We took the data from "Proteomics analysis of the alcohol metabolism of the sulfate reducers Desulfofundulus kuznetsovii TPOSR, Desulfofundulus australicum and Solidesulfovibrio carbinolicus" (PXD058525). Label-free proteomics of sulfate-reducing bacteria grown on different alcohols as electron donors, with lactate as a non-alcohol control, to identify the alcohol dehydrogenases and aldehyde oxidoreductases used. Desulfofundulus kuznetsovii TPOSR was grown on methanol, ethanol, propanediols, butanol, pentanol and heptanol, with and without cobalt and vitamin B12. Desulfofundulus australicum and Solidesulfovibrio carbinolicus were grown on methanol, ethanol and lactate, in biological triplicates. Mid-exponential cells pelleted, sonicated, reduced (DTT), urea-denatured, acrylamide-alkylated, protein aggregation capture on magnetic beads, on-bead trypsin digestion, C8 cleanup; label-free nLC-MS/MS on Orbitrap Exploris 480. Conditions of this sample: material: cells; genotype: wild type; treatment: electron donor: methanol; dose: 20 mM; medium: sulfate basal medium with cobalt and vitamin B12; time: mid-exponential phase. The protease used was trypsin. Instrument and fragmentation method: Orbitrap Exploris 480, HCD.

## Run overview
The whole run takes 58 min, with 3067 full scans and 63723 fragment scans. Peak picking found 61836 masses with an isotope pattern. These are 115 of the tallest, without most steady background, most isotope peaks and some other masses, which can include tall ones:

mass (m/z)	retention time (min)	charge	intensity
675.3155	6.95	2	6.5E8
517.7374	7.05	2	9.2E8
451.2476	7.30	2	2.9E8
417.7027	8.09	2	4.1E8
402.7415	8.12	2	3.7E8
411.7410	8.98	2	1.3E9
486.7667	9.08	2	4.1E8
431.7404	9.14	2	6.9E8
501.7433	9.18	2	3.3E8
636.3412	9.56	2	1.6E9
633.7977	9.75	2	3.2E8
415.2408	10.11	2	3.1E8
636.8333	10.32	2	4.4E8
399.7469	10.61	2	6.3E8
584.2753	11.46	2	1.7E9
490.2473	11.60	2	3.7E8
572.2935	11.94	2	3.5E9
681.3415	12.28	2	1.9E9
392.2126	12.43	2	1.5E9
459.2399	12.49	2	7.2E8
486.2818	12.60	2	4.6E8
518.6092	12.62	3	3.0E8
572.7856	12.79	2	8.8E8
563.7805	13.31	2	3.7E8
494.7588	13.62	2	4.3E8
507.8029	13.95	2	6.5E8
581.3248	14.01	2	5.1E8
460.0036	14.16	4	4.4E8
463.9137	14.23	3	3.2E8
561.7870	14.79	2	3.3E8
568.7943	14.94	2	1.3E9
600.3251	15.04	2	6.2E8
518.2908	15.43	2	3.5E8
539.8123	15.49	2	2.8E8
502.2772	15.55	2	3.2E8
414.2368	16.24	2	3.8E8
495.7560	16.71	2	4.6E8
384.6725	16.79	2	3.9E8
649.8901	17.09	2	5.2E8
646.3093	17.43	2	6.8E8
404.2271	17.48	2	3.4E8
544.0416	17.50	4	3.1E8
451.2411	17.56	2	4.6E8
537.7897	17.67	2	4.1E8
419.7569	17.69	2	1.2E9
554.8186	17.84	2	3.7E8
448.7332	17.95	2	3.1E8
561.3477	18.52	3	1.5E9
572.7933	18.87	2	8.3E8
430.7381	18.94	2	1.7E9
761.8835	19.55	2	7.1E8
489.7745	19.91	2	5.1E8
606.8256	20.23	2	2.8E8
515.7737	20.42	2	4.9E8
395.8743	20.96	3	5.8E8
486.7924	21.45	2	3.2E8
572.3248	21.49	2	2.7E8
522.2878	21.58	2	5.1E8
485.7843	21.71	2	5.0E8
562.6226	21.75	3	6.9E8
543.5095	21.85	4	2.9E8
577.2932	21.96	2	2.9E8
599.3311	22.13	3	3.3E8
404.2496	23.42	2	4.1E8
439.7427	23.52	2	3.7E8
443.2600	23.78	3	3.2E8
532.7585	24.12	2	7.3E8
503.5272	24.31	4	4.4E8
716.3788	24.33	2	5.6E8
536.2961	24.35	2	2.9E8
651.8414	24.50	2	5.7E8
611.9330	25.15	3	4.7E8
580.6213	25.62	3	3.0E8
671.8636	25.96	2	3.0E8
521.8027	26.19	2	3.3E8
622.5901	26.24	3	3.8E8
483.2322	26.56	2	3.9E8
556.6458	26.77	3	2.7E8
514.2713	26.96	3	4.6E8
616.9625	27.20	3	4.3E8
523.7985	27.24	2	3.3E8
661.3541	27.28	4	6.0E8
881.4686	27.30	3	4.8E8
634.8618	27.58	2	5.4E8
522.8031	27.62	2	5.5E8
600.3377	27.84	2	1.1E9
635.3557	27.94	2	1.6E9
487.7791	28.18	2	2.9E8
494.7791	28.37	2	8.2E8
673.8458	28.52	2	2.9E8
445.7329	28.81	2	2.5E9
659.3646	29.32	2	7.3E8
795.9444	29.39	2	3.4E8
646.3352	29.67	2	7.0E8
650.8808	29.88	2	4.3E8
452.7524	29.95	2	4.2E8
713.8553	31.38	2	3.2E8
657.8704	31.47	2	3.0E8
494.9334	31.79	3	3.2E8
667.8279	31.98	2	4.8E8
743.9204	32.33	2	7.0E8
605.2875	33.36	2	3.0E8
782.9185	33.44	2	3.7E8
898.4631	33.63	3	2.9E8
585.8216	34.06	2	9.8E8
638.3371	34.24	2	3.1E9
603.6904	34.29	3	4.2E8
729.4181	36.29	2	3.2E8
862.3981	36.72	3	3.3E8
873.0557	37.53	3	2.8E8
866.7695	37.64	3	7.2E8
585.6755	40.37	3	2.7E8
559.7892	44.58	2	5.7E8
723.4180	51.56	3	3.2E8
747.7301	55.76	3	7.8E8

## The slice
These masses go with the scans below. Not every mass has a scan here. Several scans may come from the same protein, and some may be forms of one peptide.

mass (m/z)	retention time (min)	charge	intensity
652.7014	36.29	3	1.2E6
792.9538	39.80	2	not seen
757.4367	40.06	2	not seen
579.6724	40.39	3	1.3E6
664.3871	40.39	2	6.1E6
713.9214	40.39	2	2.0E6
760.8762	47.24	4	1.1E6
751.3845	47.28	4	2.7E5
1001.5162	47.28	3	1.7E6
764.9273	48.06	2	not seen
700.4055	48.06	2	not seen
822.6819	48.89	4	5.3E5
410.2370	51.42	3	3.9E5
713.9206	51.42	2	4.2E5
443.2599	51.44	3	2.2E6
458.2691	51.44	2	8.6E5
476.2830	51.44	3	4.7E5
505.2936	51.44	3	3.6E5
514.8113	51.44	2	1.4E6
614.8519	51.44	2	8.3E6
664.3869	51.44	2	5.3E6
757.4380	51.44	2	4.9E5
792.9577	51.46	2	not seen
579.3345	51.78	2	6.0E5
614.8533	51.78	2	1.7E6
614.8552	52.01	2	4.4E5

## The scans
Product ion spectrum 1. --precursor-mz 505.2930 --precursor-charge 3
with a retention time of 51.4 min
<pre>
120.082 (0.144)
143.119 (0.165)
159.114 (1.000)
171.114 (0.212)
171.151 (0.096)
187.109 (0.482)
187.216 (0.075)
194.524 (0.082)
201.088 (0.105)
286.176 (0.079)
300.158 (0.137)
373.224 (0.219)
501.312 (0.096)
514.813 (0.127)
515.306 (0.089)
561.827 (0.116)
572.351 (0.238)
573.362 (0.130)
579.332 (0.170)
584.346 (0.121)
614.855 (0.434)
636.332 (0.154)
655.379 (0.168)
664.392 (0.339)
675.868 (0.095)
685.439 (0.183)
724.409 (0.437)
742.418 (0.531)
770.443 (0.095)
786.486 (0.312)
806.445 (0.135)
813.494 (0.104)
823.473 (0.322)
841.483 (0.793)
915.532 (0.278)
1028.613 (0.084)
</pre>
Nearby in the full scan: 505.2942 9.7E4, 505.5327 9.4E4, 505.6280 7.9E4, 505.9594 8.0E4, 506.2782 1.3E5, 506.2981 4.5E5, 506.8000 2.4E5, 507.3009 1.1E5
Candidates, best first:
1. SVVAELETLAKPTR [very strong]
From: Chaperonin GroEL (groL, A0A4V0YRB5, Solidesulfovibrio carbinolicus)
Peak identities:
373.224,y3
501.312,y4
572.351,y5
685.439,y6
786.486,y7
915.532,y8
1028.613,y9
514.813,y9++
579.332,y10++
614.855,y11++
664.392,y12++
187.109,b2
286.176,b3
655.379,y12-H2O++
159.114,a2
143.119,internal VA-CO
171.114,internal VA
201.088,internal AE
300.158,internal VAE

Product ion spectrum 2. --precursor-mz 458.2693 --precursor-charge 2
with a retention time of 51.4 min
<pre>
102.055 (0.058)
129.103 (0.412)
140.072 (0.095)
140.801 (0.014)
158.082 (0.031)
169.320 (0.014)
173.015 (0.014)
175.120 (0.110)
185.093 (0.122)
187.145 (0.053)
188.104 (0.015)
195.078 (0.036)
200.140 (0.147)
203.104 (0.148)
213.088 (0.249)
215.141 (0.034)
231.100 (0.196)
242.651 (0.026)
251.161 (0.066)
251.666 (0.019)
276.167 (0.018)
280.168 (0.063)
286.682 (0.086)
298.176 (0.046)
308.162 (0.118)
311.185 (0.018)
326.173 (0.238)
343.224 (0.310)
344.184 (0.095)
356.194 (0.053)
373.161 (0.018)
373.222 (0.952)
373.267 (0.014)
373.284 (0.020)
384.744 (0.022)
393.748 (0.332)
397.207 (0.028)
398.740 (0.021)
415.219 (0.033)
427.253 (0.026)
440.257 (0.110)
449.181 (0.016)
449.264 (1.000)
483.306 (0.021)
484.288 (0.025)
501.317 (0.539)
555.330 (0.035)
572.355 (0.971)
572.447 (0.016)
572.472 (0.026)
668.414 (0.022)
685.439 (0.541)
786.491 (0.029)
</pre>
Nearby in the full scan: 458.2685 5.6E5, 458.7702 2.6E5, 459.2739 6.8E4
Compared with scan 1, the neutral mass is about 598.33 Da lighter. The two peak together, so the shorter may have broken off the longer in the ion source. Shared peaks include that scan's y3, y4, y5, y6 and y7.
Candidates, best first:
1. ETLAKPTR [very strong]
From: Chaperonin GroEL (groL, A0A4V0YRB5, Solidesulfovibrio carbinolicus)
Peak identities:
175.120,y1
276.167,y2
373.222,y3
501.317,y4
251.161,y4++
572.355,y5
286.682,y5++
685.439,y6
343.224,y6++
786.491,y7
393.748,y7++
231.100,b2
344.184,b3
415.219,b4
356.194,y3-NH3
483.306,y4-H2O
484.288,y4-NH3
242.651,y4-NH3++
555.330,y5-NH3
668.414,y6-NH3
384.744,y7-H2O++
213.088,b2-H2O
326.173,b3-H2O
397.207,b4-H2O
102.055,a1
203.104,a2
449.264,parent-H2O++
187.145,internal TL-CO
200.140,internal AK
215.141,internal TL

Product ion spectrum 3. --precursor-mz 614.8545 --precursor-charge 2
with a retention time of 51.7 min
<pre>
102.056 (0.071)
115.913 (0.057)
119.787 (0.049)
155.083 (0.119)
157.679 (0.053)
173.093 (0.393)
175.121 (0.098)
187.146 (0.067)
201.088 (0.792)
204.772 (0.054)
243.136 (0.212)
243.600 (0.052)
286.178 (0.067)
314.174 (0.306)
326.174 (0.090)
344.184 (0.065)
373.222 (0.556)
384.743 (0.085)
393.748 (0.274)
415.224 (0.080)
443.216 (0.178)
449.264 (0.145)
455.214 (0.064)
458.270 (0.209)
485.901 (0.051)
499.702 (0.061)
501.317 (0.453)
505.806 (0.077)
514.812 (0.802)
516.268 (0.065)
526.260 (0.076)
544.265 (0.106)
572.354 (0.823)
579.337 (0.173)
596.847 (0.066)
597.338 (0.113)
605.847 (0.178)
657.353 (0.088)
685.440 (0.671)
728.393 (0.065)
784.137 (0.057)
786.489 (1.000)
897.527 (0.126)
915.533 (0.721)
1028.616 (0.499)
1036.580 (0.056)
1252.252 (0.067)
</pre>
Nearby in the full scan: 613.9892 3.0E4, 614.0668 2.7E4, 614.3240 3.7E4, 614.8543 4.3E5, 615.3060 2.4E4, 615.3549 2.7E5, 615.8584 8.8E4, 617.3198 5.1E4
Against scan 1, this peptide measures about 285.16 Da lighter. Shared peaks include that scan's y4, y5, y6, y7, y8, y9, y9++ and y10++.
Candidates, best first:
1. AELETLAKPTR [very strong]
From: Chaperonin GroEL (groL, A0A4V0YRB5, Solidesulfovibrio carbinolicus)
Peak identities:
175.121,y1
373.222,y3
501.317,y4
572.354,y5
685.440,y6
786.489,y7
393.748,y7++
915.533,y8
458.270,y8++
1028.616,y9
514.812,y9++
579.337,y10++
201.088,b2
314.174,b3
443.216,b4
544.265,b5
657.353,b6
728.393,b7
384.743,y7-H2O++
897.527,y8-H2O
449.264,y8-H2O++
505.806,y9-H2O++
526.260,b5-H2O
1036.580,b10-H2O
173.093,a2
286.178,a3
415.224,a4
516.268,a5
605.847,parent-H2O++
243.136,internal EL
326.174,internal LET-H2O
344.184,internal LET
102.056,E immonium

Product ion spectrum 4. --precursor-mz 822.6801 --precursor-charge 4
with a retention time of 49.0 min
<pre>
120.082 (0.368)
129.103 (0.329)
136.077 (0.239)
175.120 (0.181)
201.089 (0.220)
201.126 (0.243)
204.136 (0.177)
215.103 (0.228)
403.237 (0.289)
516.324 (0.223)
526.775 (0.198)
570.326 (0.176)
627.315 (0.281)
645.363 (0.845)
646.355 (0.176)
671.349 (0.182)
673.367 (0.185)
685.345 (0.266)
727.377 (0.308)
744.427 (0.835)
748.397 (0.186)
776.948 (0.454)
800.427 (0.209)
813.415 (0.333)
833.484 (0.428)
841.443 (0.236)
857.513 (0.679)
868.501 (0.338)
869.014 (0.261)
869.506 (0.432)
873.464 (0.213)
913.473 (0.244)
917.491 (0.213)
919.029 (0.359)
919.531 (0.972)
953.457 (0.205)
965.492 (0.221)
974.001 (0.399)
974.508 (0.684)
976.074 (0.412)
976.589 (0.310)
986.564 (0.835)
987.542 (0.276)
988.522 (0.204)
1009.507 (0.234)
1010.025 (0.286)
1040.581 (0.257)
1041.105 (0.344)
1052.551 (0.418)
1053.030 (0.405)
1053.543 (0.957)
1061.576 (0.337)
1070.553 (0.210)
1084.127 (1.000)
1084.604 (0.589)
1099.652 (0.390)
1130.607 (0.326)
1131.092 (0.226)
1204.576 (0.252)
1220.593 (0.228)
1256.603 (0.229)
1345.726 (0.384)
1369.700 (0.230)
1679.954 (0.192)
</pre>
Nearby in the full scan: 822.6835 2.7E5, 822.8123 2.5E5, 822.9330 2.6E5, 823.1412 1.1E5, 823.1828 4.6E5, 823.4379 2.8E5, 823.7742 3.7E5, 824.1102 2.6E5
Candidates, best first:
1. DQKEIAQVGTISANSDATIGNIIAEAMN(deam)KVGK [moderate]
From: Chaperonin GroEL (groL, A0A4V0YRB5, Solidesulfovibrio carbinolicus), if the peptide is right
Peak identities:
204.136,y2
748.397,y7
1061.576,y10
1345.726,y13
673.367,y13++
873.464,y17++
974.001,y19++
1009.507,y20++
1053.030,y21++
685.345,b6
813.415,b7
1070.553,b10
671.349,b13++
129.103,y1-H2O
965.492,y19-NH3++
1052.551,b10-H2O
1053.543,b10-NH3
526.775,b10-H2O++
627.315,b12-NH3++
974.508,y19++ isotope

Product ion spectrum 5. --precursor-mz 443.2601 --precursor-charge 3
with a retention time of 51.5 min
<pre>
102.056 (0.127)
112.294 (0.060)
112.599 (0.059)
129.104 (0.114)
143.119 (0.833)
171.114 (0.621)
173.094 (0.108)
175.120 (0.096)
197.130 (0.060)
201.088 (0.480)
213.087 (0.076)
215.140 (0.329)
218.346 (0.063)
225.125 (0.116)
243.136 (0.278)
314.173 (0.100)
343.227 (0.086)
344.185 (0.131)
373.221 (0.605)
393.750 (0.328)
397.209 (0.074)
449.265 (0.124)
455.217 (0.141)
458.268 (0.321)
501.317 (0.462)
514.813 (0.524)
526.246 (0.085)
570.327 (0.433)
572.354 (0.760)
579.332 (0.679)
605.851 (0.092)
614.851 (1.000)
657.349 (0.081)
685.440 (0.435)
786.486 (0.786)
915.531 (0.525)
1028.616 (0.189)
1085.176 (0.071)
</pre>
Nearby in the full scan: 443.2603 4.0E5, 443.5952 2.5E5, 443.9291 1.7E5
Against scan 3, the neutral mass is about 99.06 Da heavier. Shared peaks include scan 3's y6, y7, y7++, y8, y8++, y9, y9++ and y10++.
Candidates, best first:
1. VAELETLAKPTR [very strong]
From: Chaperonin GroEL (groL, A0A4V0YRB5, Solidesulfovibrio carbinolicus)
Peak identities:
175.120,y1
373.221,y3
501.317,y4
572.354,y5
685.440,y6
343.227,y6++
786.486,y7
393.750,y7++
915.531,y8
458.268,y8++
1028.616,y9
514.813,y9++
579.332,y10++
614.851,y11++
171.114,b2
449.265,y8-H2O++
570.327,y10-H2O++
605.851,y11-H2O++
143.119,a2
173.094,internal AE-CO
197.130,internal TL-H2O
201.088,internal AE
215.140,internal TL
225.125,internal EL-H2O
243.136,internal EL
314.173,internal AEL
344.185,internal LET
102.056,E immonium

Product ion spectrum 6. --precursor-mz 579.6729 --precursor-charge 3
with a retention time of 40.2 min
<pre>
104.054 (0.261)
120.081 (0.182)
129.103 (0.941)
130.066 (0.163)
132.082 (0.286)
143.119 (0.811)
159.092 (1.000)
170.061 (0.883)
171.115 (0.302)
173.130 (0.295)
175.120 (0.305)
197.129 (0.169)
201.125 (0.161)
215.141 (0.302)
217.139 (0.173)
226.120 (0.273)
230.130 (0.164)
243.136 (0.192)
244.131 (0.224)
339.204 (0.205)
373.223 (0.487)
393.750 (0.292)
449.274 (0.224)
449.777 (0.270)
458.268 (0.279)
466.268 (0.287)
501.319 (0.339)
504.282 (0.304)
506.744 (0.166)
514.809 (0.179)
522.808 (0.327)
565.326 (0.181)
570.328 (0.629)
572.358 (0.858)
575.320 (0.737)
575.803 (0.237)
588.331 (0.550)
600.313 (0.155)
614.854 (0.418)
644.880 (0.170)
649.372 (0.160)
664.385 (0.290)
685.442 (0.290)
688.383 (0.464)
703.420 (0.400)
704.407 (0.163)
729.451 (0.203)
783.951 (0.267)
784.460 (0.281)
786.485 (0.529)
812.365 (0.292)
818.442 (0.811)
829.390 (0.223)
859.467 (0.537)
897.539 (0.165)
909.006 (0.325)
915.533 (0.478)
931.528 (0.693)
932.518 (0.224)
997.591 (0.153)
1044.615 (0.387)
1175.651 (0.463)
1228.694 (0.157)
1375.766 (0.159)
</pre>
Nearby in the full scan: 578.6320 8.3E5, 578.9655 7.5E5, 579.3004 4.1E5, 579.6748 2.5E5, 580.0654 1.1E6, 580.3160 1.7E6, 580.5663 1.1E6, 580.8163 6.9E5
Against scan 1, the neutral mass is about 223.14 Da heavier. Recurring here: that scan's y4, y5, y6, y7, y8, y9++, y11++ and y12++.
Candidates, best first:
1. AVAS(-h2o)VVAELETLAKPTR [strong]
From: Chaperonin GroEL (groL, A0A4V0YRB5, Solidesulfovibrio carbinolicus)
Peak identities:
175.120,y1
373.223,y3
501.319,y4
572.358,y5
685.442,y6
786.485,y7
393.750,y7++
915.533,y8
458.268,y8++
514.809,y9++
1228.694,y11
614.854,y11++
664.385,y12++
783.951,y15++
171.115,b2
570.328,y10-H2O++
143.119,a2
339.204,internal VAS(-h2o)V

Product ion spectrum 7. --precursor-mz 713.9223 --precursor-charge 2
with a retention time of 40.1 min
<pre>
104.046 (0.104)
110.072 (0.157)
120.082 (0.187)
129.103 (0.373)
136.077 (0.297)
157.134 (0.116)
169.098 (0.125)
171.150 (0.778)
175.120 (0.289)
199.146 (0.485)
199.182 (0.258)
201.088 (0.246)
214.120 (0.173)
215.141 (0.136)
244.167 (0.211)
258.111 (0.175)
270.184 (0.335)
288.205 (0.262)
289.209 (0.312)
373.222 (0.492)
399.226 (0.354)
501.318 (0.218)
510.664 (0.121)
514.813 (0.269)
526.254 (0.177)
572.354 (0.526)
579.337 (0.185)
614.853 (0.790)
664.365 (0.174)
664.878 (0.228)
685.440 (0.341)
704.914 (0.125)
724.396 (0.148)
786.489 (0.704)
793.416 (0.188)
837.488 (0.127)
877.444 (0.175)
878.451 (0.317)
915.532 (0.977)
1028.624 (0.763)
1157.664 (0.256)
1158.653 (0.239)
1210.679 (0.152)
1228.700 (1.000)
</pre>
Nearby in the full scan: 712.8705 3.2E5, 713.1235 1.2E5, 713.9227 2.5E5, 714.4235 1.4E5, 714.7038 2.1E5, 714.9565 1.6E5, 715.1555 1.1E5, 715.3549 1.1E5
Against scan 1, this peptide measures about 87.03 Da lighter. Recurring here: scan 1's y5, y6, y7, y8, y9, y9++, y10++ and y11++. Moved by the same mass: scan 1's b3 to 199.146 (b2 here).
Candidates, best first:
1. VVAELETLAKPTR [very strong]
From: Chaperonin GroEL (groL, A0A4V0YRB5, Solidesulfovibrio carbinolicus)
Peak identities:
175.120,y1
373.222,y3
501.318,y4
572.354,y5
685.440,y6
786.489,y7
915.532,y8
1028.624,y9
514.813,y9++
1157.664,y10
579.337,y10++
1228.700,y11
614.853,y11++
199.146,b2
270.184,b3
399.226,b4
1210.679,y11-H2O
724.396,b7-H2O
171.150,a2
704.914,parent-H2O++
201.088,internal AE
215.141,internal TL

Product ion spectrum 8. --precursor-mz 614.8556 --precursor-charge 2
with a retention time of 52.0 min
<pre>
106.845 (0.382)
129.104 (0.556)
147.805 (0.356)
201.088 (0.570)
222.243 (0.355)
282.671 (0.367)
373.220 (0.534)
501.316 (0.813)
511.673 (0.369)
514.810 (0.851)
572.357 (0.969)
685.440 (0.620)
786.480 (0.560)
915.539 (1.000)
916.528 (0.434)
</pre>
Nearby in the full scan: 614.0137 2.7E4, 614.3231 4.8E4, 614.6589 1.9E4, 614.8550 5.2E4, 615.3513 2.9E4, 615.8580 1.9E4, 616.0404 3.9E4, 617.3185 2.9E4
The same precursor as scan 3 and at about the same time. The peaks in common include that scan's b2, y3, y4, y5, y6, y7, y8 and y9++.
Candidates, best first:
1. AELETLAKPTR [very strong]
From: Chaperonin GroEL (groL, A0A4V0YRB5, Solidesulfovibrio carbinolicus)
Peak identities:
373.220,y3
501.316,y4
572.357,y5
685.440,y6
786.480,y7
915.539,y8
514.810,y9++
201.088,b2

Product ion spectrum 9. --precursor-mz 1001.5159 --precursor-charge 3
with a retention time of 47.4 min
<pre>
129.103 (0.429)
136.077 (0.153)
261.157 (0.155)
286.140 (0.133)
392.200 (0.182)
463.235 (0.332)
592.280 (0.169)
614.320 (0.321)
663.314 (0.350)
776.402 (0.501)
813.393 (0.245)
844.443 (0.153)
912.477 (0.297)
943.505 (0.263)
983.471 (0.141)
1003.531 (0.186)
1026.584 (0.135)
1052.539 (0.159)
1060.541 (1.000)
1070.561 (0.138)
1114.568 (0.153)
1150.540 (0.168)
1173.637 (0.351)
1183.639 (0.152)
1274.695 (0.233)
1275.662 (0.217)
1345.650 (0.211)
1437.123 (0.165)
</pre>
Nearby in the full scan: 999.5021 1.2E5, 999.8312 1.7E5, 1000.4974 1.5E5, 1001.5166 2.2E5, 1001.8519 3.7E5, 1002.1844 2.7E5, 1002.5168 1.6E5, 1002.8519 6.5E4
Candidates, best first:
1. DQKEIAQVGTISANSDATIGNIIAEAMNK [very strong]
From: Chaperonin GroEL (groL, A0A4V0YRB5, Solidesulfovibrio carbinolicus)
Peak identities:
261.157,y2
392.200,y3
463.235,y4
592.280,y5
663.314,y6
776.402,y7
1003.531,y9
1060.541,y10
1173.637,y11
1274.695,y12
614.320,b5
912.477,b8
1070.561,b10
1183.639,b11
129.103,y1-H2O
1052.539,b10-H2O

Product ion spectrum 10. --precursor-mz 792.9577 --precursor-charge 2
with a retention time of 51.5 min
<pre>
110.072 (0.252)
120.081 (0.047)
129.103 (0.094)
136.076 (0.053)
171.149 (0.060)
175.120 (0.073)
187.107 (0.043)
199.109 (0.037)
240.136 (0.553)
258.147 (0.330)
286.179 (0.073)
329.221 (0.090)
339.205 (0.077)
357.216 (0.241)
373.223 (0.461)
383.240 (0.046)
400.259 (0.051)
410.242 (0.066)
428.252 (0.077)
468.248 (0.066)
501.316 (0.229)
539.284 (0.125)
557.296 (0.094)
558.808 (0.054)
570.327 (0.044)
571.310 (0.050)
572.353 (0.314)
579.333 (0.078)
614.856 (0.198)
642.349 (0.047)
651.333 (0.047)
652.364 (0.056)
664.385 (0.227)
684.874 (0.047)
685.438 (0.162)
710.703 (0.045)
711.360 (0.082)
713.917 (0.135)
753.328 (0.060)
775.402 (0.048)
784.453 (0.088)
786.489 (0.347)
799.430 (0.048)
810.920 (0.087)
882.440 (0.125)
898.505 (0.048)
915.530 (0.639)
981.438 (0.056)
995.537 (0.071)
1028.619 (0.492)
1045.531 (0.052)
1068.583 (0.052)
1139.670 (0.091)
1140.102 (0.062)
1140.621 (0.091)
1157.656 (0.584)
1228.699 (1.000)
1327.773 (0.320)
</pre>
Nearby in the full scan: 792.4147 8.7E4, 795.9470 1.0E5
Against scan 1, this peptide measures about 71.04 Da heavier. Recurring here: scan 1's y5, y6, y7, y8, y9, y10++, y11++ and y12++. Moved by the same mass: that scan's b2 to 258.147 (b3 here), b3 to 357.216 (b4 here).
Candidates, best first:
1. ASVVAELETLAKPTR [very strong]
From: Chaperonin GroEL (groL, A0A4V0YRB5, Solidesulfovibrio carbinolicus)
Peak identities:
175.120,y1
373.223,y3
501.316,y4
572.353,y5
685.438,y6
786.489,y7
915.530,y8
1028.619,y9
1157.656,y10
579.333,y10++
1228.699,y11
614.856,y11++
1327.773,y12
664.385,y12++
713.917,y13++
258.147,b3
357.216,b4
428.252,b5
557.296,b6
799.430,b8
898.505,y8-NH3
1140.621,y10-NH3
570.327,y10-H2O++
240.136,b3-H2O
339.205,b4-H2O
410.242,b5-H2O
539.284,b6-H2O
652.364,b7-H2O
995.537,b10-H2O
329.221,a4
400.259,a5
784.453,parent-NH3++
187.107,internal SV
199.109,internal PT
286.179,internal SVV

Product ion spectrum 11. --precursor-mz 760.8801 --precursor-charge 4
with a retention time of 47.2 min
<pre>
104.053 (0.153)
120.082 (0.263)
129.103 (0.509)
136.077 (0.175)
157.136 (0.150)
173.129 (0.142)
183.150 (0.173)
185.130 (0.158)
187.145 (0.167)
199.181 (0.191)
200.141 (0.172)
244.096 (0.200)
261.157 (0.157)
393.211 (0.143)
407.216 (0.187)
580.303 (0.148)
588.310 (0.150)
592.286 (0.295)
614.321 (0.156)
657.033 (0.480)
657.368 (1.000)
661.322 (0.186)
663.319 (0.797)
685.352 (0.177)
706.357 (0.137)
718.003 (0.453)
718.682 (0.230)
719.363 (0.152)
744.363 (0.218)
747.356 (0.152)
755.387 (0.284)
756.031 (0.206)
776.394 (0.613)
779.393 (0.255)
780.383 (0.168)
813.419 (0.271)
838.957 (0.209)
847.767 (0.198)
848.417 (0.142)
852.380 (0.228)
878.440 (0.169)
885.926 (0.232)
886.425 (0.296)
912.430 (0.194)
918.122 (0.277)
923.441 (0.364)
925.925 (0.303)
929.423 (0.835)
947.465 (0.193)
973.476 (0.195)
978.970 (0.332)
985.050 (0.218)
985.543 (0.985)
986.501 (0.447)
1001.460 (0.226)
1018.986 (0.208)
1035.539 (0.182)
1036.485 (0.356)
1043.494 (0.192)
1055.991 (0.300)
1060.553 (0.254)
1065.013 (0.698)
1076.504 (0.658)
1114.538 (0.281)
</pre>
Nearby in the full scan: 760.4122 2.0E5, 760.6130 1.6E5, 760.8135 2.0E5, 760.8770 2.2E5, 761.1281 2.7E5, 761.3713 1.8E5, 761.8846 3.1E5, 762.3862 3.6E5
Candidates, best first:
1. DQKEIAQVGTISANSDATIGNIIAEAMNK with a potassium ion in place of a proton (+37.956 Da) (unlocalised) [weak]
From: Chaperonin GroEL (groL, A0A4V0YRB5, Solidesulfovibrio carbinolicus), if the peptide is right
Peak identities:
261.157,y2
592.286,y5
663.319,y6
776.394,y7
1060.553,y10
885.926,y17++
929.423,y18++
1036.485,y20++
1065.013,y21++
1114.538,y22++
244.096,b2
614.321,b5
685.352,b6
813.419,b7
407.216,b7++
1076.504,b21++
129.103,y1-H2O
986.501,y9-NH3
1055.991,y21-H2O++
719.363,b14-H2O++
925.925,b18-NH3++
104.053,M immonium
886.425,y17++ isotope

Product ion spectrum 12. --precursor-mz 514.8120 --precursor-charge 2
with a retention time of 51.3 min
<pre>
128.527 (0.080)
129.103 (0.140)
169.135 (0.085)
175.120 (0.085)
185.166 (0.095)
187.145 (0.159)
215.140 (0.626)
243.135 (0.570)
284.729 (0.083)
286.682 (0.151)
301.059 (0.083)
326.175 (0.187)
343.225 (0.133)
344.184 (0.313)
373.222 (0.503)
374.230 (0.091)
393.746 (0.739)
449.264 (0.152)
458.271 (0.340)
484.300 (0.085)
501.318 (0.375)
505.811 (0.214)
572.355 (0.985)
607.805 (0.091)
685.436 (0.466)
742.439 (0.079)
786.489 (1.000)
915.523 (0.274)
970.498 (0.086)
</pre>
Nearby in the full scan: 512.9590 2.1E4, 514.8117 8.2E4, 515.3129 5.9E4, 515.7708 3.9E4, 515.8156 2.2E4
Against scan 2, the neutral mass is about 113.09 Da heavier. The two peak together, so the shorter may have broken off the longer in the ion source. Recurring here: scan 2's y3, y4, y5, y5++, y6, y6++, y7 and y7++. Shifted by that mass: scan 2's b2 to 344.184 (b3 here).
Candidates, best first:
1. LETLAKPTR [very strong]
From: Chaperonin GroEL (groL, A0A4V0YRB5, Solidesulfovibrio carbinolicus)
Peak identities:
175.120,y1
373.222,y3
501.318,y4
572.355,y5
286.682,y5++
685.436,y6
343.225,y6++
786.489,y7
393.746,y7++
915.523,y8
458.271,y8++
243.135,b2
344.184,b3
449.264,y8-H2O++
326.175,b3-H2O
215.140,a2
505.811,parent-H2O++

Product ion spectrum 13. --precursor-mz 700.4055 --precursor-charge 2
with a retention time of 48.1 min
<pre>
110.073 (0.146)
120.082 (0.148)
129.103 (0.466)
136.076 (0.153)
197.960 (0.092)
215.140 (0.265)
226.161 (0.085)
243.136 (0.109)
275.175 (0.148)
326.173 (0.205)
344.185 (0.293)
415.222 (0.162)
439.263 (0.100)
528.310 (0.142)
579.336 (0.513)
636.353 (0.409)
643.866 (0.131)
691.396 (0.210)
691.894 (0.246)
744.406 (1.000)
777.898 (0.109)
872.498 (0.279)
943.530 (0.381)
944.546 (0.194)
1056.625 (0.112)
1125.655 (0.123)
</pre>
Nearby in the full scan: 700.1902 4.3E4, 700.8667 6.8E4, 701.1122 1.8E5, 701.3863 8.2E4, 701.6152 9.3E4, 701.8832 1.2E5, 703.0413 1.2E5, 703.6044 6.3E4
Compared with scan 12, the neutral mass is about 371.19 Da heavier. Shared peaks include scan 12's b2 and b3. Shifted by that mass, divided by the ion's charge: that scan's y3 to 744.406 (y6 here), y4 to 872.498 (y7 here), y5 to 943.530 (y8 here), y6 to 1056.625 (y9 here), y7++ to 579.336 (y10++ here).
Candidates, best first:
1. LETLAKPTRDQK [very strong]
From: Chaperonin GroEL (groL, A0A4V0YRB5, Solidesulfovibrio carbinolicus)
Peak identities:
275.175,y2
744.406,y6
872.498,y7
943.530,y8
1056.625,y9
579.336,y10++
643.866,y11++
243.136,b2
344.185,b3
528.310,b5
1125.655,b10
129.103,y1-H2O
326.173,b3-H2O
439.263,b4-H2O
215.140,a2
691.396,parent-H2O++
691.894,parent-NH3++
415.222,internal ETLA

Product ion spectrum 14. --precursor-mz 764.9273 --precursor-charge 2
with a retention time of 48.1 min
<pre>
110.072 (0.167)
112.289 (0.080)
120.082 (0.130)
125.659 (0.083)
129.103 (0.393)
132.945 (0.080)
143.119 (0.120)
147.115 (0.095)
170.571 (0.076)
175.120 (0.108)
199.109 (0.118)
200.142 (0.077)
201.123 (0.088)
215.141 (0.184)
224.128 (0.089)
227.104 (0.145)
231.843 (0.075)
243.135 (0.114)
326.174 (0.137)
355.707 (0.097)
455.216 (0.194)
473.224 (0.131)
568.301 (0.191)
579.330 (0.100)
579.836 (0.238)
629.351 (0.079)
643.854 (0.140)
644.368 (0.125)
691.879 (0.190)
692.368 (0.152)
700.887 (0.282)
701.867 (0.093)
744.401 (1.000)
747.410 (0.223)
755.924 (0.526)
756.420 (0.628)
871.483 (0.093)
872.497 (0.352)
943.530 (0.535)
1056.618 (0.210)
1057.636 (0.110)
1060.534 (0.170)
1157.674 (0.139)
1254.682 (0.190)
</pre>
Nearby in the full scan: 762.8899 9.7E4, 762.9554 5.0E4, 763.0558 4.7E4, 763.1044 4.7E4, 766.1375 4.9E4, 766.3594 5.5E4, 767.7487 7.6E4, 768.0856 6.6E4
Relative to scan 13, the neutral mass is about 129.04 Da heavier. Shared peaks include that scan's y6, y7, y8, y9, y10++ and y11++. Moved by the same mass: that scan's b3 to 473.224 (b4 here), b10 to 1254.682 (b11 here).
Candidates, best first:
1. ELETLAKPTRDQK [very strong]
From: Chaperonin GroEL (groL, A0A4V0YRB5, Solidesulfovibrio carbinolicus)
Peak identities:
147.115,y1
744.401,y6
872.497,y7
943.530,y8
1056.618,y9
1157.674,y10
579.330,y10++
643.854,y11++
243.135,b2
473.224,b4
1254.682,b11
691.879,b12++
129.103,y1-H2O
455.216,b4-H2O
568.301,b5-H2O
215.141,a2
755.924,parent-H2O++
756.420,parent-NH3++
199.109,internal PT

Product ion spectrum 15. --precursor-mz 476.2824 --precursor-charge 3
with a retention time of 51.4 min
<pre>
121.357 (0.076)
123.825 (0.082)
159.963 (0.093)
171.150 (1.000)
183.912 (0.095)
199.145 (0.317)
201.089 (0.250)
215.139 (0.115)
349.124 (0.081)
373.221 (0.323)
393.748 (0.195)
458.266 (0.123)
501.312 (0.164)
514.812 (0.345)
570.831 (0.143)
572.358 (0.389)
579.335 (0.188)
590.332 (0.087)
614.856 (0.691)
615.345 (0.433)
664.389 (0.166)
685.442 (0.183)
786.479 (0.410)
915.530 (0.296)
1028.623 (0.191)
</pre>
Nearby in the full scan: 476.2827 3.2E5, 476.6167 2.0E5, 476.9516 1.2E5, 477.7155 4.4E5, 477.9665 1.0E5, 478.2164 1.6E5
Same neutral mass as scan 7, in a different charge state, but 11 min later. Recurring here: that scan's y5, y6, y7, y8, y9, y9++, y10++ and y11++.
Candidates, best first:
1. VVAELETLAKPTR [very strong]
From: Chaperonin GroEL (groL, A0A4V0YRB5, Solidesulfovibrio carbinolicus)
Peak identities:
373.221,y3
501.312,y4
572.358,y5
685.442,y6
786.479,y7
393.748,y7++
915.530,y8
458.266,y8++
1028.623,y9
514.812,y9++
579.335,y10++
614.856,y11++
664.389,y12++
199.145,b2
570.831,y10-NH3++
171.150,a2
201.089,internal AE
215.139,internal TL

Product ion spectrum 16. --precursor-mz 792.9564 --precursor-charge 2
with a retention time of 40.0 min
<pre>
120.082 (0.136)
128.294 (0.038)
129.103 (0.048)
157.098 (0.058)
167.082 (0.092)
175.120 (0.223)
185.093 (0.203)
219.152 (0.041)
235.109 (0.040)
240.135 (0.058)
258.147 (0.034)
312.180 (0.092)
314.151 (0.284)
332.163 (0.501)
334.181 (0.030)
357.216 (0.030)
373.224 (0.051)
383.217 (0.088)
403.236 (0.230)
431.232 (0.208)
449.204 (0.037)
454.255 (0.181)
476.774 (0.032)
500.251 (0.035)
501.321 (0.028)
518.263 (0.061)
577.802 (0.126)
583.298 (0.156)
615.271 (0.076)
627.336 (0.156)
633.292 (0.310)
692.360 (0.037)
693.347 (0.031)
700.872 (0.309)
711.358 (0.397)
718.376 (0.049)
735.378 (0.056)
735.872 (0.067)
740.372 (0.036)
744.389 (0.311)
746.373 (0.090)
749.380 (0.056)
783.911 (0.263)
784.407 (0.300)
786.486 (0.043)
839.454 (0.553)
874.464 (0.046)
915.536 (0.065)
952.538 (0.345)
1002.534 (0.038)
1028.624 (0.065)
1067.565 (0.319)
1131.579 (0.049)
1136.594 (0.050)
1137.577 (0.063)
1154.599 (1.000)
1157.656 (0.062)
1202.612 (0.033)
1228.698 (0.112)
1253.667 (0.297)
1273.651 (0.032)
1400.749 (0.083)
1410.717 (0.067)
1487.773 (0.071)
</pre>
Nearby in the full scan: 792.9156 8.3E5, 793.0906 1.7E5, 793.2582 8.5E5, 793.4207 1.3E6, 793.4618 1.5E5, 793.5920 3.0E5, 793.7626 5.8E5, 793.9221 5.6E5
The same precursor as scan 10, but 11 min earlier. Shared peaks include that scan's y1, y3, y4, y7, y8, y9, y10 and y11.
Candidates, best first:
1. ASVVAELETLAKPTR [strong]
From: Chaperonin GroEL (groL, A0A4V0YRB5, Solidesulfovibrio carbinolicus)
Peak identities:
175.120,y1
373.224,y3
501.321,y4
786.486,y7
915.536,y8
1028.624,y9
1157.656,y10
1228.698,y11
258.147,b3
357.216,b4
240.135,b3-H2O

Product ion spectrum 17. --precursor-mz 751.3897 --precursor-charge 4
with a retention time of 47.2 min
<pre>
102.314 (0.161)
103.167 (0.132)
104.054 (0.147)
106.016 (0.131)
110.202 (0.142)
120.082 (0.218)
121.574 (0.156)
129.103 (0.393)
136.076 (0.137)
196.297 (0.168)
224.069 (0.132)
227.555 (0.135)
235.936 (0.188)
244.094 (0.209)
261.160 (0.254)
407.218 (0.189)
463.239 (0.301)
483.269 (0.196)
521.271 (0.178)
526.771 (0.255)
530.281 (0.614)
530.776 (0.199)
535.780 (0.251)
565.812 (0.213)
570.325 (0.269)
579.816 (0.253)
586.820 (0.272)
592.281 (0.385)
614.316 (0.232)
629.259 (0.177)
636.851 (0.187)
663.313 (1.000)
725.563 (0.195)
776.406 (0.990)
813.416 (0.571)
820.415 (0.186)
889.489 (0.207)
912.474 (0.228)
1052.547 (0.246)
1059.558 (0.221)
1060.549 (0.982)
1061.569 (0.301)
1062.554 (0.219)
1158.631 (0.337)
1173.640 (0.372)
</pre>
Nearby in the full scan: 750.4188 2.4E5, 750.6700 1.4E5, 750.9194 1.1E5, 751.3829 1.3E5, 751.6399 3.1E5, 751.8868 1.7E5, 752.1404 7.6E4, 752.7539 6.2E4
Same neutral mass as scan 9, at another charge and at about the same time. Shared peaks include that scan's b8, y2, y4, y5, y6, y7, y10 and y11.
Candidates, best first:
1. DQKEIAQVGTISANSDATIGNIIAEAMNK [strong]
From: Chaperonin GroEL (groL, A0A4V0YRB5, Solidesulfovibrio carbinolicus)
Peak identities:
261.160,y2
463.239,y4
592.281,y5
663.313,y6
776.406,y7
889.489,y8
1060.549,y10
530.776,y10++
1173.640,y11
244.094,b2
614.316,b5
813.416,b7
407.218,b7++
912.474,b8
535.780,b10++
129.103,y1-H2O
1052.547,b10-H2O
526.771,b10-H2O++
820.415,b16-H2O++
104.054,M immonium

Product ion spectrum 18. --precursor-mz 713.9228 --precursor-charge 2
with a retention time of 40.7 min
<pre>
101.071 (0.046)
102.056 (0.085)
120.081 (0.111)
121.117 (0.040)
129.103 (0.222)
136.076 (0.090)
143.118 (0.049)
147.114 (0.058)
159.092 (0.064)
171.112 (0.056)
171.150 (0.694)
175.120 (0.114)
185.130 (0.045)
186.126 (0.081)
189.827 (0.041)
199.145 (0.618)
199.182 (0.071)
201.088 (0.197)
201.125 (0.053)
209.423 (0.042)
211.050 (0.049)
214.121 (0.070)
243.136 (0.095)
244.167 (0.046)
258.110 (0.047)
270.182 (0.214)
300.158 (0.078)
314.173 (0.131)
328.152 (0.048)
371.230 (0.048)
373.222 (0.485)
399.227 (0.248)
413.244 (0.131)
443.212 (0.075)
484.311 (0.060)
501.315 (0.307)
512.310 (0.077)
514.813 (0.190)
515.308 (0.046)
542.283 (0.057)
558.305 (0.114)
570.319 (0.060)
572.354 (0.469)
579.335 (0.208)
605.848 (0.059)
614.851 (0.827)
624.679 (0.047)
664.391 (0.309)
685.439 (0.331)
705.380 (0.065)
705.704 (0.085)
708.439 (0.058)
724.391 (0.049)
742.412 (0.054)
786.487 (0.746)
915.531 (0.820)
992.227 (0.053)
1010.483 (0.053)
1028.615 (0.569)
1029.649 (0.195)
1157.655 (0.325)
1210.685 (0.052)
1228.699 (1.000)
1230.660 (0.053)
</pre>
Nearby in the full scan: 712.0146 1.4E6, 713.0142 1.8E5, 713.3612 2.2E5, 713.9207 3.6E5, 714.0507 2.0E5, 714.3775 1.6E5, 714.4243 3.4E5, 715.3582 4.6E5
Same precursor as scan 7. Recurring here: scan 7's y7, y8, y9, y9++, y10, y10++, y11 and y11++.
Candidates, best first:
1. VVAELETLAKPTR [very strong]
From: Chaperonin GroEL (groL, A0A4V0YRB5, Solidesulfovibrio carbinolicus)
Peak identities:
175.120,y1
373.222,y3
501.315,y4
572.354,y5
685.439,y6
786.487,y7
915.531,y8
1028.615,y9
514.813,y9++
1157.655,y10
579.335,y10++
1228.699,y11
614.851,y11++
664.391,y12++
199.145,b2
270.182,b3
399.227,b4
512.310,b5
1210.685,y11-H2O
605.848,y11-H2O++
724.391,b7-H2O
171.150,a2
371.230,a4
143.118,internal VA-CO
171.112,internal VA
185.130,internal LA
201.088,internal AE
243.136,internal EL
300.158,internal VAE
314.173,internal AEL
413.244,internal VAEL
102.056,E immonium

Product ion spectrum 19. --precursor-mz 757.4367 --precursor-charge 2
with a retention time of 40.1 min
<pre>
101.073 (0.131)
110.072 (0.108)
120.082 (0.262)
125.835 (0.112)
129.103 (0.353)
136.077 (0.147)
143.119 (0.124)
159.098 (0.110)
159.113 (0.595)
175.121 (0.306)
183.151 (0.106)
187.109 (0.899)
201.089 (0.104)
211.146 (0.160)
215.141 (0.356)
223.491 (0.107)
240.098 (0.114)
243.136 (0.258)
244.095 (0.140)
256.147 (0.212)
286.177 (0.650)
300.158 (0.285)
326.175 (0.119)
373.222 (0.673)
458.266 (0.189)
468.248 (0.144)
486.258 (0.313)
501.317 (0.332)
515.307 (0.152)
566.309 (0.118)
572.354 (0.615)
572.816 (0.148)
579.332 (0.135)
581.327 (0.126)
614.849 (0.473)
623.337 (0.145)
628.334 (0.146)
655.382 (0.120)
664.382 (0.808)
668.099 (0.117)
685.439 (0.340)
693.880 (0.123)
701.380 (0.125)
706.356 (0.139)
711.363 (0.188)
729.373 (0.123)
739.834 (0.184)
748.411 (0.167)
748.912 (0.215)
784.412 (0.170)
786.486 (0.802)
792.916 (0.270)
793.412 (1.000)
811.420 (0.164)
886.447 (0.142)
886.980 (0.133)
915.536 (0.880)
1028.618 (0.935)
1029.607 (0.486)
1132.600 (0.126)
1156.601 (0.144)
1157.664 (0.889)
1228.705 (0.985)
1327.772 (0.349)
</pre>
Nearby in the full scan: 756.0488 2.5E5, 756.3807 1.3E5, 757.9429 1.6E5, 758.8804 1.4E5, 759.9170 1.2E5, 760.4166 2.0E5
Same neutral mass as scan 1, in a different charge state, but 11 min earlier. Recurring here: scan 1's y5, y6, y7, y8, y9, y10++, y11++ and y12++.
Candidates, best first:
1. SVVAELETLAKPTR [very strong]
From: Chaperonin GroEL (groL, A0A4V0YRB5, Solidesulfovibrio carbinolicus)
Peak identities:
175.121,y1
373.222,y3
501.317,y4
572.354,y5
685.439,y6
786.486,y7
915.536,y8
458.266,y8++
1028.618,y9
1157.664,y10
579.332,y10++
1228.705,y11
614.849,y11++
1327.772,y12
664.382,y12++
187.109,b2
286.177,b3
486.258,b5
655.382,y12-H2O++
468.248,b5-H2O
581.327,b6-H2O
811.420,b8-H2O
159.113,a2
201.089,internal AE
215.141,internal TL
243.136,internal EL
300.158,internal VAE

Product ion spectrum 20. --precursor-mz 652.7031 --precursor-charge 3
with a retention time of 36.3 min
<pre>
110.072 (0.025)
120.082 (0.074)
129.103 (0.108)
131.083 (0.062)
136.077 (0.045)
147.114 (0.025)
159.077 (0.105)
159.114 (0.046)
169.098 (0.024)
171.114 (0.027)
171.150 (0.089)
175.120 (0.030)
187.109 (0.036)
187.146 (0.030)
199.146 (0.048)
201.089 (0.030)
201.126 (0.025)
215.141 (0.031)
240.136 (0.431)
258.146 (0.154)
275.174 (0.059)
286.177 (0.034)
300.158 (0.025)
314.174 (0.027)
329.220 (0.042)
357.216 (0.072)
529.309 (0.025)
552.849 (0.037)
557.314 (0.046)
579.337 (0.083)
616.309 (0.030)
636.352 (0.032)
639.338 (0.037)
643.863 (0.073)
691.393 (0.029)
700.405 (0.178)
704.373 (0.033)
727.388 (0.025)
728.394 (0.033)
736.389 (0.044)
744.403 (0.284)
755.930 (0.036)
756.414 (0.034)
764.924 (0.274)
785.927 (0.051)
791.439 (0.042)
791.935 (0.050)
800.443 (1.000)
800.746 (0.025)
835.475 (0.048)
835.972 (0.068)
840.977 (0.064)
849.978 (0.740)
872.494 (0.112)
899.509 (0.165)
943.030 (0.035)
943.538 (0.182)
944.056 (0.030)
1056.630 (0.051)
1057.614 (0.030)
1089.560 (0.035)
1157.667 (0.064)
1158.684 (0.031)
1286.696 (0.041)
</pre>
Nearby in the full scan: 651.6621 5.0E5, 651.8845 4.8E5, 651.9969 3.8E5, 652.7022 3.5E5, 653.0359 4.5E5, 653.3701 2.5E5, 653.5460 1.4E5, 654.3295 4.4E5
Relative to scan 10, the neutral mass is about 371.19 Da heavier. Shared peaks include that scan's b3 and b4. Shifted by that mass: that scan's y3 to 744.403 (y6 here), y4 to 872.494 (y7 here), y5 to 943.538 (y8 here), y6 to 1056.630 (y9 here), y7 to 1157.667 (y10 here).
Candidates, best first:
1. ASVVAELETLAKPTRDQK [very strong]
From: Chaperonin GroEL (groL, A0A4V0YRB5, Solidesulfovibrio carbinolicus)
Peak identities:
147.114,y1
275.174,y2
744.403,y6
872.494,y7
943.538,y8
1056.630,y9
1157.667,y10
579.337,y10++
1286.696,y11
643.863,y11++
700.405,y12++
764.924,y13++
800.443,y14++
849.978,y15++
899.509,y16++
943.030,y17++
159.077,b2
258.146,b3
357.216,b4
129.103,y1-H2O
727.388,y6-NH3
691.393,y12-H2O++
755.930,y13-H2O++
756.414,y13-NH3++
791.439,y14-H2O++
791.935,y14-NH3++
840.977,y15-H2O++
240.136,b3-H2O
131.083,a2
329.220,a4
159.114,internal SV-CO
169.098,internal SV-H2O
171.114,internal VA
171.150,internal VV-CO
187.109,internal SV
187.146,internal TL-CO
199.146,internal VV
201.089,internal AE
215.141,internal TL
286.177,internal SVV
300.158,internal VAE
314.174,internal AEL

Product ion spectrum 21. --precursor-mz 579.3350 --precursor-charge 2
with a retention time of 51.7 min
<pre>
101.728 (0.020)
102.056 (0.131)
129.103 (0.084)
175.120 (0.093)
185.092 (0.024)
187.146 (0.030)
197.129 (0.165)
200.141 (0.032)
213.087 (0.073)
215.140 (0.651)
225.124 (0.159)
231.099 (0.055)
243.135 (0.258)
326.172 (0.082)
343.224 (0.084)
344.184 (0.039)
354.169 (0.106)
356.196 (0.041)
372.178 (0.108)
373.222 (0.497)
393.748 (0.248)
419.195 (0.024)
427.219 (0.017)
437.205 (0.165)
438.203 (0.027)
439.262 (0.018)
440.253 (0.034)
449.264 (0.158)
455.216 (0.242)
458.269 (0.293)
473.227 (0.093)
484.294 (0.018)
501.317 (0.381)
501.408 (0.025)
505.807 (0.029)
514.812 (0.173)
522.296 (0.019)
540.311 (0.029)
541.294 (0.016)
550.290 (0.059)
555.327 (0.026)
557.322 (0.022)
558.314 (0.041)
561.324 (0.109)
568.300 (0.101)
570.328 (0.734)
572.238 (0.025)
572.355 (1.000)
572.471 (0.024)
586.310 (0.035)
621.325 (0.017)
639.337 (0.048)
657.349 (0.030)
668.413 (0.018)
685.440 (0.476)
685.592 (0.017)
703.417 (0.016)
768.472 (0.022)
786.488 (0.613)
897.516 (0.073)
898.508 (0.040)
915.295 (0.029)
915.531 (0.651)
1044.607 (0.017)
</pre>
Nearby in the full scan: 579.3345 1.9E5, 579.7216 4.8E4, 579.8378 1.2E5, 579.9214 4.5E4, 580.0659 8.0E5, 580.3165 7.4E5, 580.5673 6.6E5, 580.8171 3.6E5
Against scan 3, the neutral mass is about 71.04 Da lighter. The two peak together, so the shorter may have broken off the longer in the ion source. The peaks in common include that scan's y4, y5, y6, y7, y7++, y8, y8++ and y9++. Shifted by that mass: scan 3's b3 to 243.135 (b2 here), b4 to 372.178 (b3 here), b5 to 473.227 (b4 here), b6 to 586.310 (b5 here), b7 to 657.349 (b6 here).
Candidates, best first:
1. ELETLAKPTR [very strong]
From: Chaperonin GroEL (groL, A0A4V0YRB5, Solidesulfovibrio carbinolicus)
Peak identities:
175.120,y1
373.222,y3
501.317,y4
572.355,y5
685.440,y6
343.224,y6++
786.488,y7
393.748,y7++
915.531,y8
458.269,y8++
514.812,y9++
243.135,b2
372.178,b3
473.227,b4
586.310,b5
657.349,b6
356.196,y3-NH3
484.294,y4-NH3
555.327,y5-NH3
668.413,y6-NH3
768.472,y7-H2O
897.516,y8-H2O
898.508,y8-NH3
449.264,y8-H2O++
505.807,y9-H2O++
225.124,b2-H2O
354.169,b3-H2O
455.216,b4-H2O
568.300,b5-H2O
639.337,b6-H2O
102.056,a1
215.140,a2
344.184,a3
558.314,a5
570.328,parent-H2O++
200.141,internal AK
213.087,internal ET-H2O
231.099,internal ET

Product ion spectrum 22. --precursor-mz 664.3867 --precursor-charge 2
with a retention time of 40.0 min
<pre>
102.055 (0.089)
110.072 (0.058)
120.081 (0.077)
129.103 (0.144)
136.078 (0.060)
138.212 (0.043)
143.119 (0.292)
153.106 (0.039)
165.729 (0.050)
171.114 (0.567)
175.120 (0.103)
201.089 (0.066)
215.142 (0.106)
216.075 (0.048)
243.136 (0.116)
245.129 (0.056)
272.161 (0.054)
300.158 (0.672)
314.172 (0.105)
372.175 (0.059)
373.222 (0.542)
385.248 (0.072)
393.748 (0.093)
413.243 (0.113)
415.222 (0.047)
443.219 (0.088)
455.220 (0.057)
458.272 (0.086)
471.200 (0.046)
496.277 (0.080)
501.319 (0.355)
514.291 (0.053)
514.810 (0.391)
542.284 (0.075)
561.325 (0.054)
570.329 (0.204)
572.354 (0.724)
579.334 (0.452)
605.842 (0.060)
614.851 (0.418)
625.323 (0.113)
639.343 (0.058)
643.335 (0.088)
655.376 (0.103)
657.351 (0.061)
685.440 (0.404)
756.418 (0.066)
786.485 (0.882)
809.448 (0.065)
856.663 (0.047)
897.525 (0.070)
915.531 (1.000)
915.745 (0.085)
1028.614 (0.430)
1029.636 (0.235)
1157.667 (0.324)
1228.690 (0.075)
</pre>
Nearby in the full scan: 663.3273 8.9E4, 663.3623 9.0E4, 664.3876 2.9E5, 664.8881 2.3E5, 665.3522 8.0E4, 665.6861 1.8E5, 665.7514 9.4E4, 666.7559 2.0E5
Same neutral mass as scan 5, at another charge, but 11 min earlier. Shared peaks include scan 5's y7, y7++, y8, y8++, y9, y9++, y10++ and y11++.
Candidates, best first:
1. VAELETLAKPTR [very strong]
From: Chaperonin GroEL (groL, A0A4V0YRB5, Solidesulfovibrio carbinolicus)
Peak identities:
175.120,y1
373.222,y3
501.319,y4
572.354,y5
685.440,y6
786.485,y7
393.748,y7++
915.531,y8
458.272,y8++
1028.614,y9
514.810,y9++
1157.667,y10
579.334,y10++
1228.690,y11
614.851,y11++
171.114,b2
300.158,b3
413.243,b4
542.284,b5
643.335,b6
756.418,b7
897.525,y8-H2O
570.329,y10-H2O++
605.842,y11-H2O++
153.106,b2-H2O
625.323,b6-H2O
809.448,b8-H2O
143.119,a2
272.161,a3
385.248,a4
514.291,a5
655.376,parent-H2O++
201.089,internal AE
215.142,internal TL
243.136,internal EL
314.172,internal AEL
415.222,internal ETLA
443.219,internal AELE
102.055,E immonium

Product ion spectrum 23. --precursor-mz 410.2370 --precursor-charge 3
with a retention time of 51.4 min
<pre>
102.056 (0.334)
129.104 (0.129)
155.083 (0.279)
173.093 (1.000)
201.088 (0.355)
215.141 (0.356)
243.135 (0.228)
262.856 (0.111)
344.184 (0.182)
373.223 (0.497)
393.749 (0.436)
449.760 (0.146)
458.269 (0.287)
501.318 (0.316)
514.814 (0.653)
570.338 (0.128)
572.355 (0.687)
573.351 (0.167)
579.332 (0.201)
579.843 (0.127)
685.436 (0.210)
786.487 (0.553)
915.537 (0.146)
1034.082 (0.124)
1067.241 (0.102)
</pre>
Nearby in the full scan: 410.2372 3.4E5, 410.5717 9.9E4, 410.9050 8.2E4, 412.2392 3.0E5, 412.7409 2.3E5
Same neutral mass as scan 3, at another charge and at about the same time. Recurring here: that scan's y5, y6, y7, y7++, y8, y8++, y9++ and y10++.
Candidates, best first:
1. AELETLAKPTR [very strong]
From: Chaperonin GroEL (groL, A0A4V0YRB5, Solidesulfovibrio carbinolicus)
Peak identities:
373.223,y3
501.318,y4
572.355,y5
685.436,y6
786.487,y7
393.749,y7++
915.537,y8
458.269,y8++
514.814,y9++
579.332,y10++
201.088,b2
449.760,y8-NH3++
173.093,a2
215.141,internal TL
243.135,internal EL
344.184,internal LET
102.056,E immonium

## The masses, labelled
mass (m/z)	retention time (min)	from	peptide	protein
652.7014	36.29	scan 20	ASVVAELETLAKPTRDQK	groL
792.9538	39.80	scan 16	ASVVAELETLAKPTR	groL
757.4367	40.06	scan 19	SVVAELETLAKPTR	groL
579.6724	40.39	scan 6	AVAS(-h2o)VVAELETLAKPTR	groL
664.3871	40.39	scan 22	VAELETLAKPTR	groL
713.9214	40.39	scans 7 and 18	VVAELETLAKPTR	groL
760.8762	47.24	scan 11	DQKEIAQVGTISANSDATIGNIIAEAMNK, carrying a potassium ion in place of a proton (+37.956 Da) at an undetermined site (only a guess)	groL, if the peptide is right
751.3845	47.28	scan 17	DQKEIAQVGTISANSDATIGNIIAEAMNK	groL
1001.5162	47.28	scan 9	DQKEIAQVGTISANSDATIGNIIAEAMNK	groL
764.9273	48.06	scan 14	ELETLAKPTRDQK	groL
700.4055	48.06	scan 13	LETLAKPTRDQK	groL
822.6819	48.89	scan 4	DQKEIAQVGTISANSDATIGNIIAEAMN(deam)KVGK (uncertain)	groL, if the peptide is right
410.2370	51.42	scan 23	AELETLAKPTR	groL
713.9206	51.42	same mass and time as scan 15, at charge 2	VVAELETLAKPTR	groL
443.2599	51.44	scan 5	VAELETLAKPTR	groL
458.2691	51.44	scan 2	ETLAKPTR	groL
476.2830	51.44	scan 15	VVAELETLAKPTR	groL
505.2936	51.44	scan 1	SVVAELETLAKPTR	groL
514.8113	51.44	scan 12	LETLAKPTR	groL
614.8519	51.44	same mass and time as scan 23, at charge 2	AELETLAKPTR	groL
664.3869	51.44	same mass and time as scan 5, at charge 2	VAELETLAKPTR	groL
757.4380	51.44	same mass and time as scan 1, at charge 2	SVVAELETLAKPTR	groL
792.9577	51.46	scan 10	ASVVAELETLAKPTR	groL
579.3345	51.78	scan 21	ELETLAKPTR	groL
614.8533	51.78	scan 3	AELETLAKPTR	groL
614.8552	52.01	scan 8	AELETLAKPTR	groL

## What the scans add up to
- Scans 1, 2, 3, 5, 6, 7, 8, 9, 10, 12, 13, 14, 15, 16, 17, 18, 19, 20, 21, 22 and 23: 13 peptides of Chaperonin GroEL (groL, A0A4V0YRB5, Solidesulfovibrio carbinolicus). These scans cover residues 123-168 of its 546 residues. Scans 4 and 11 may belong here too.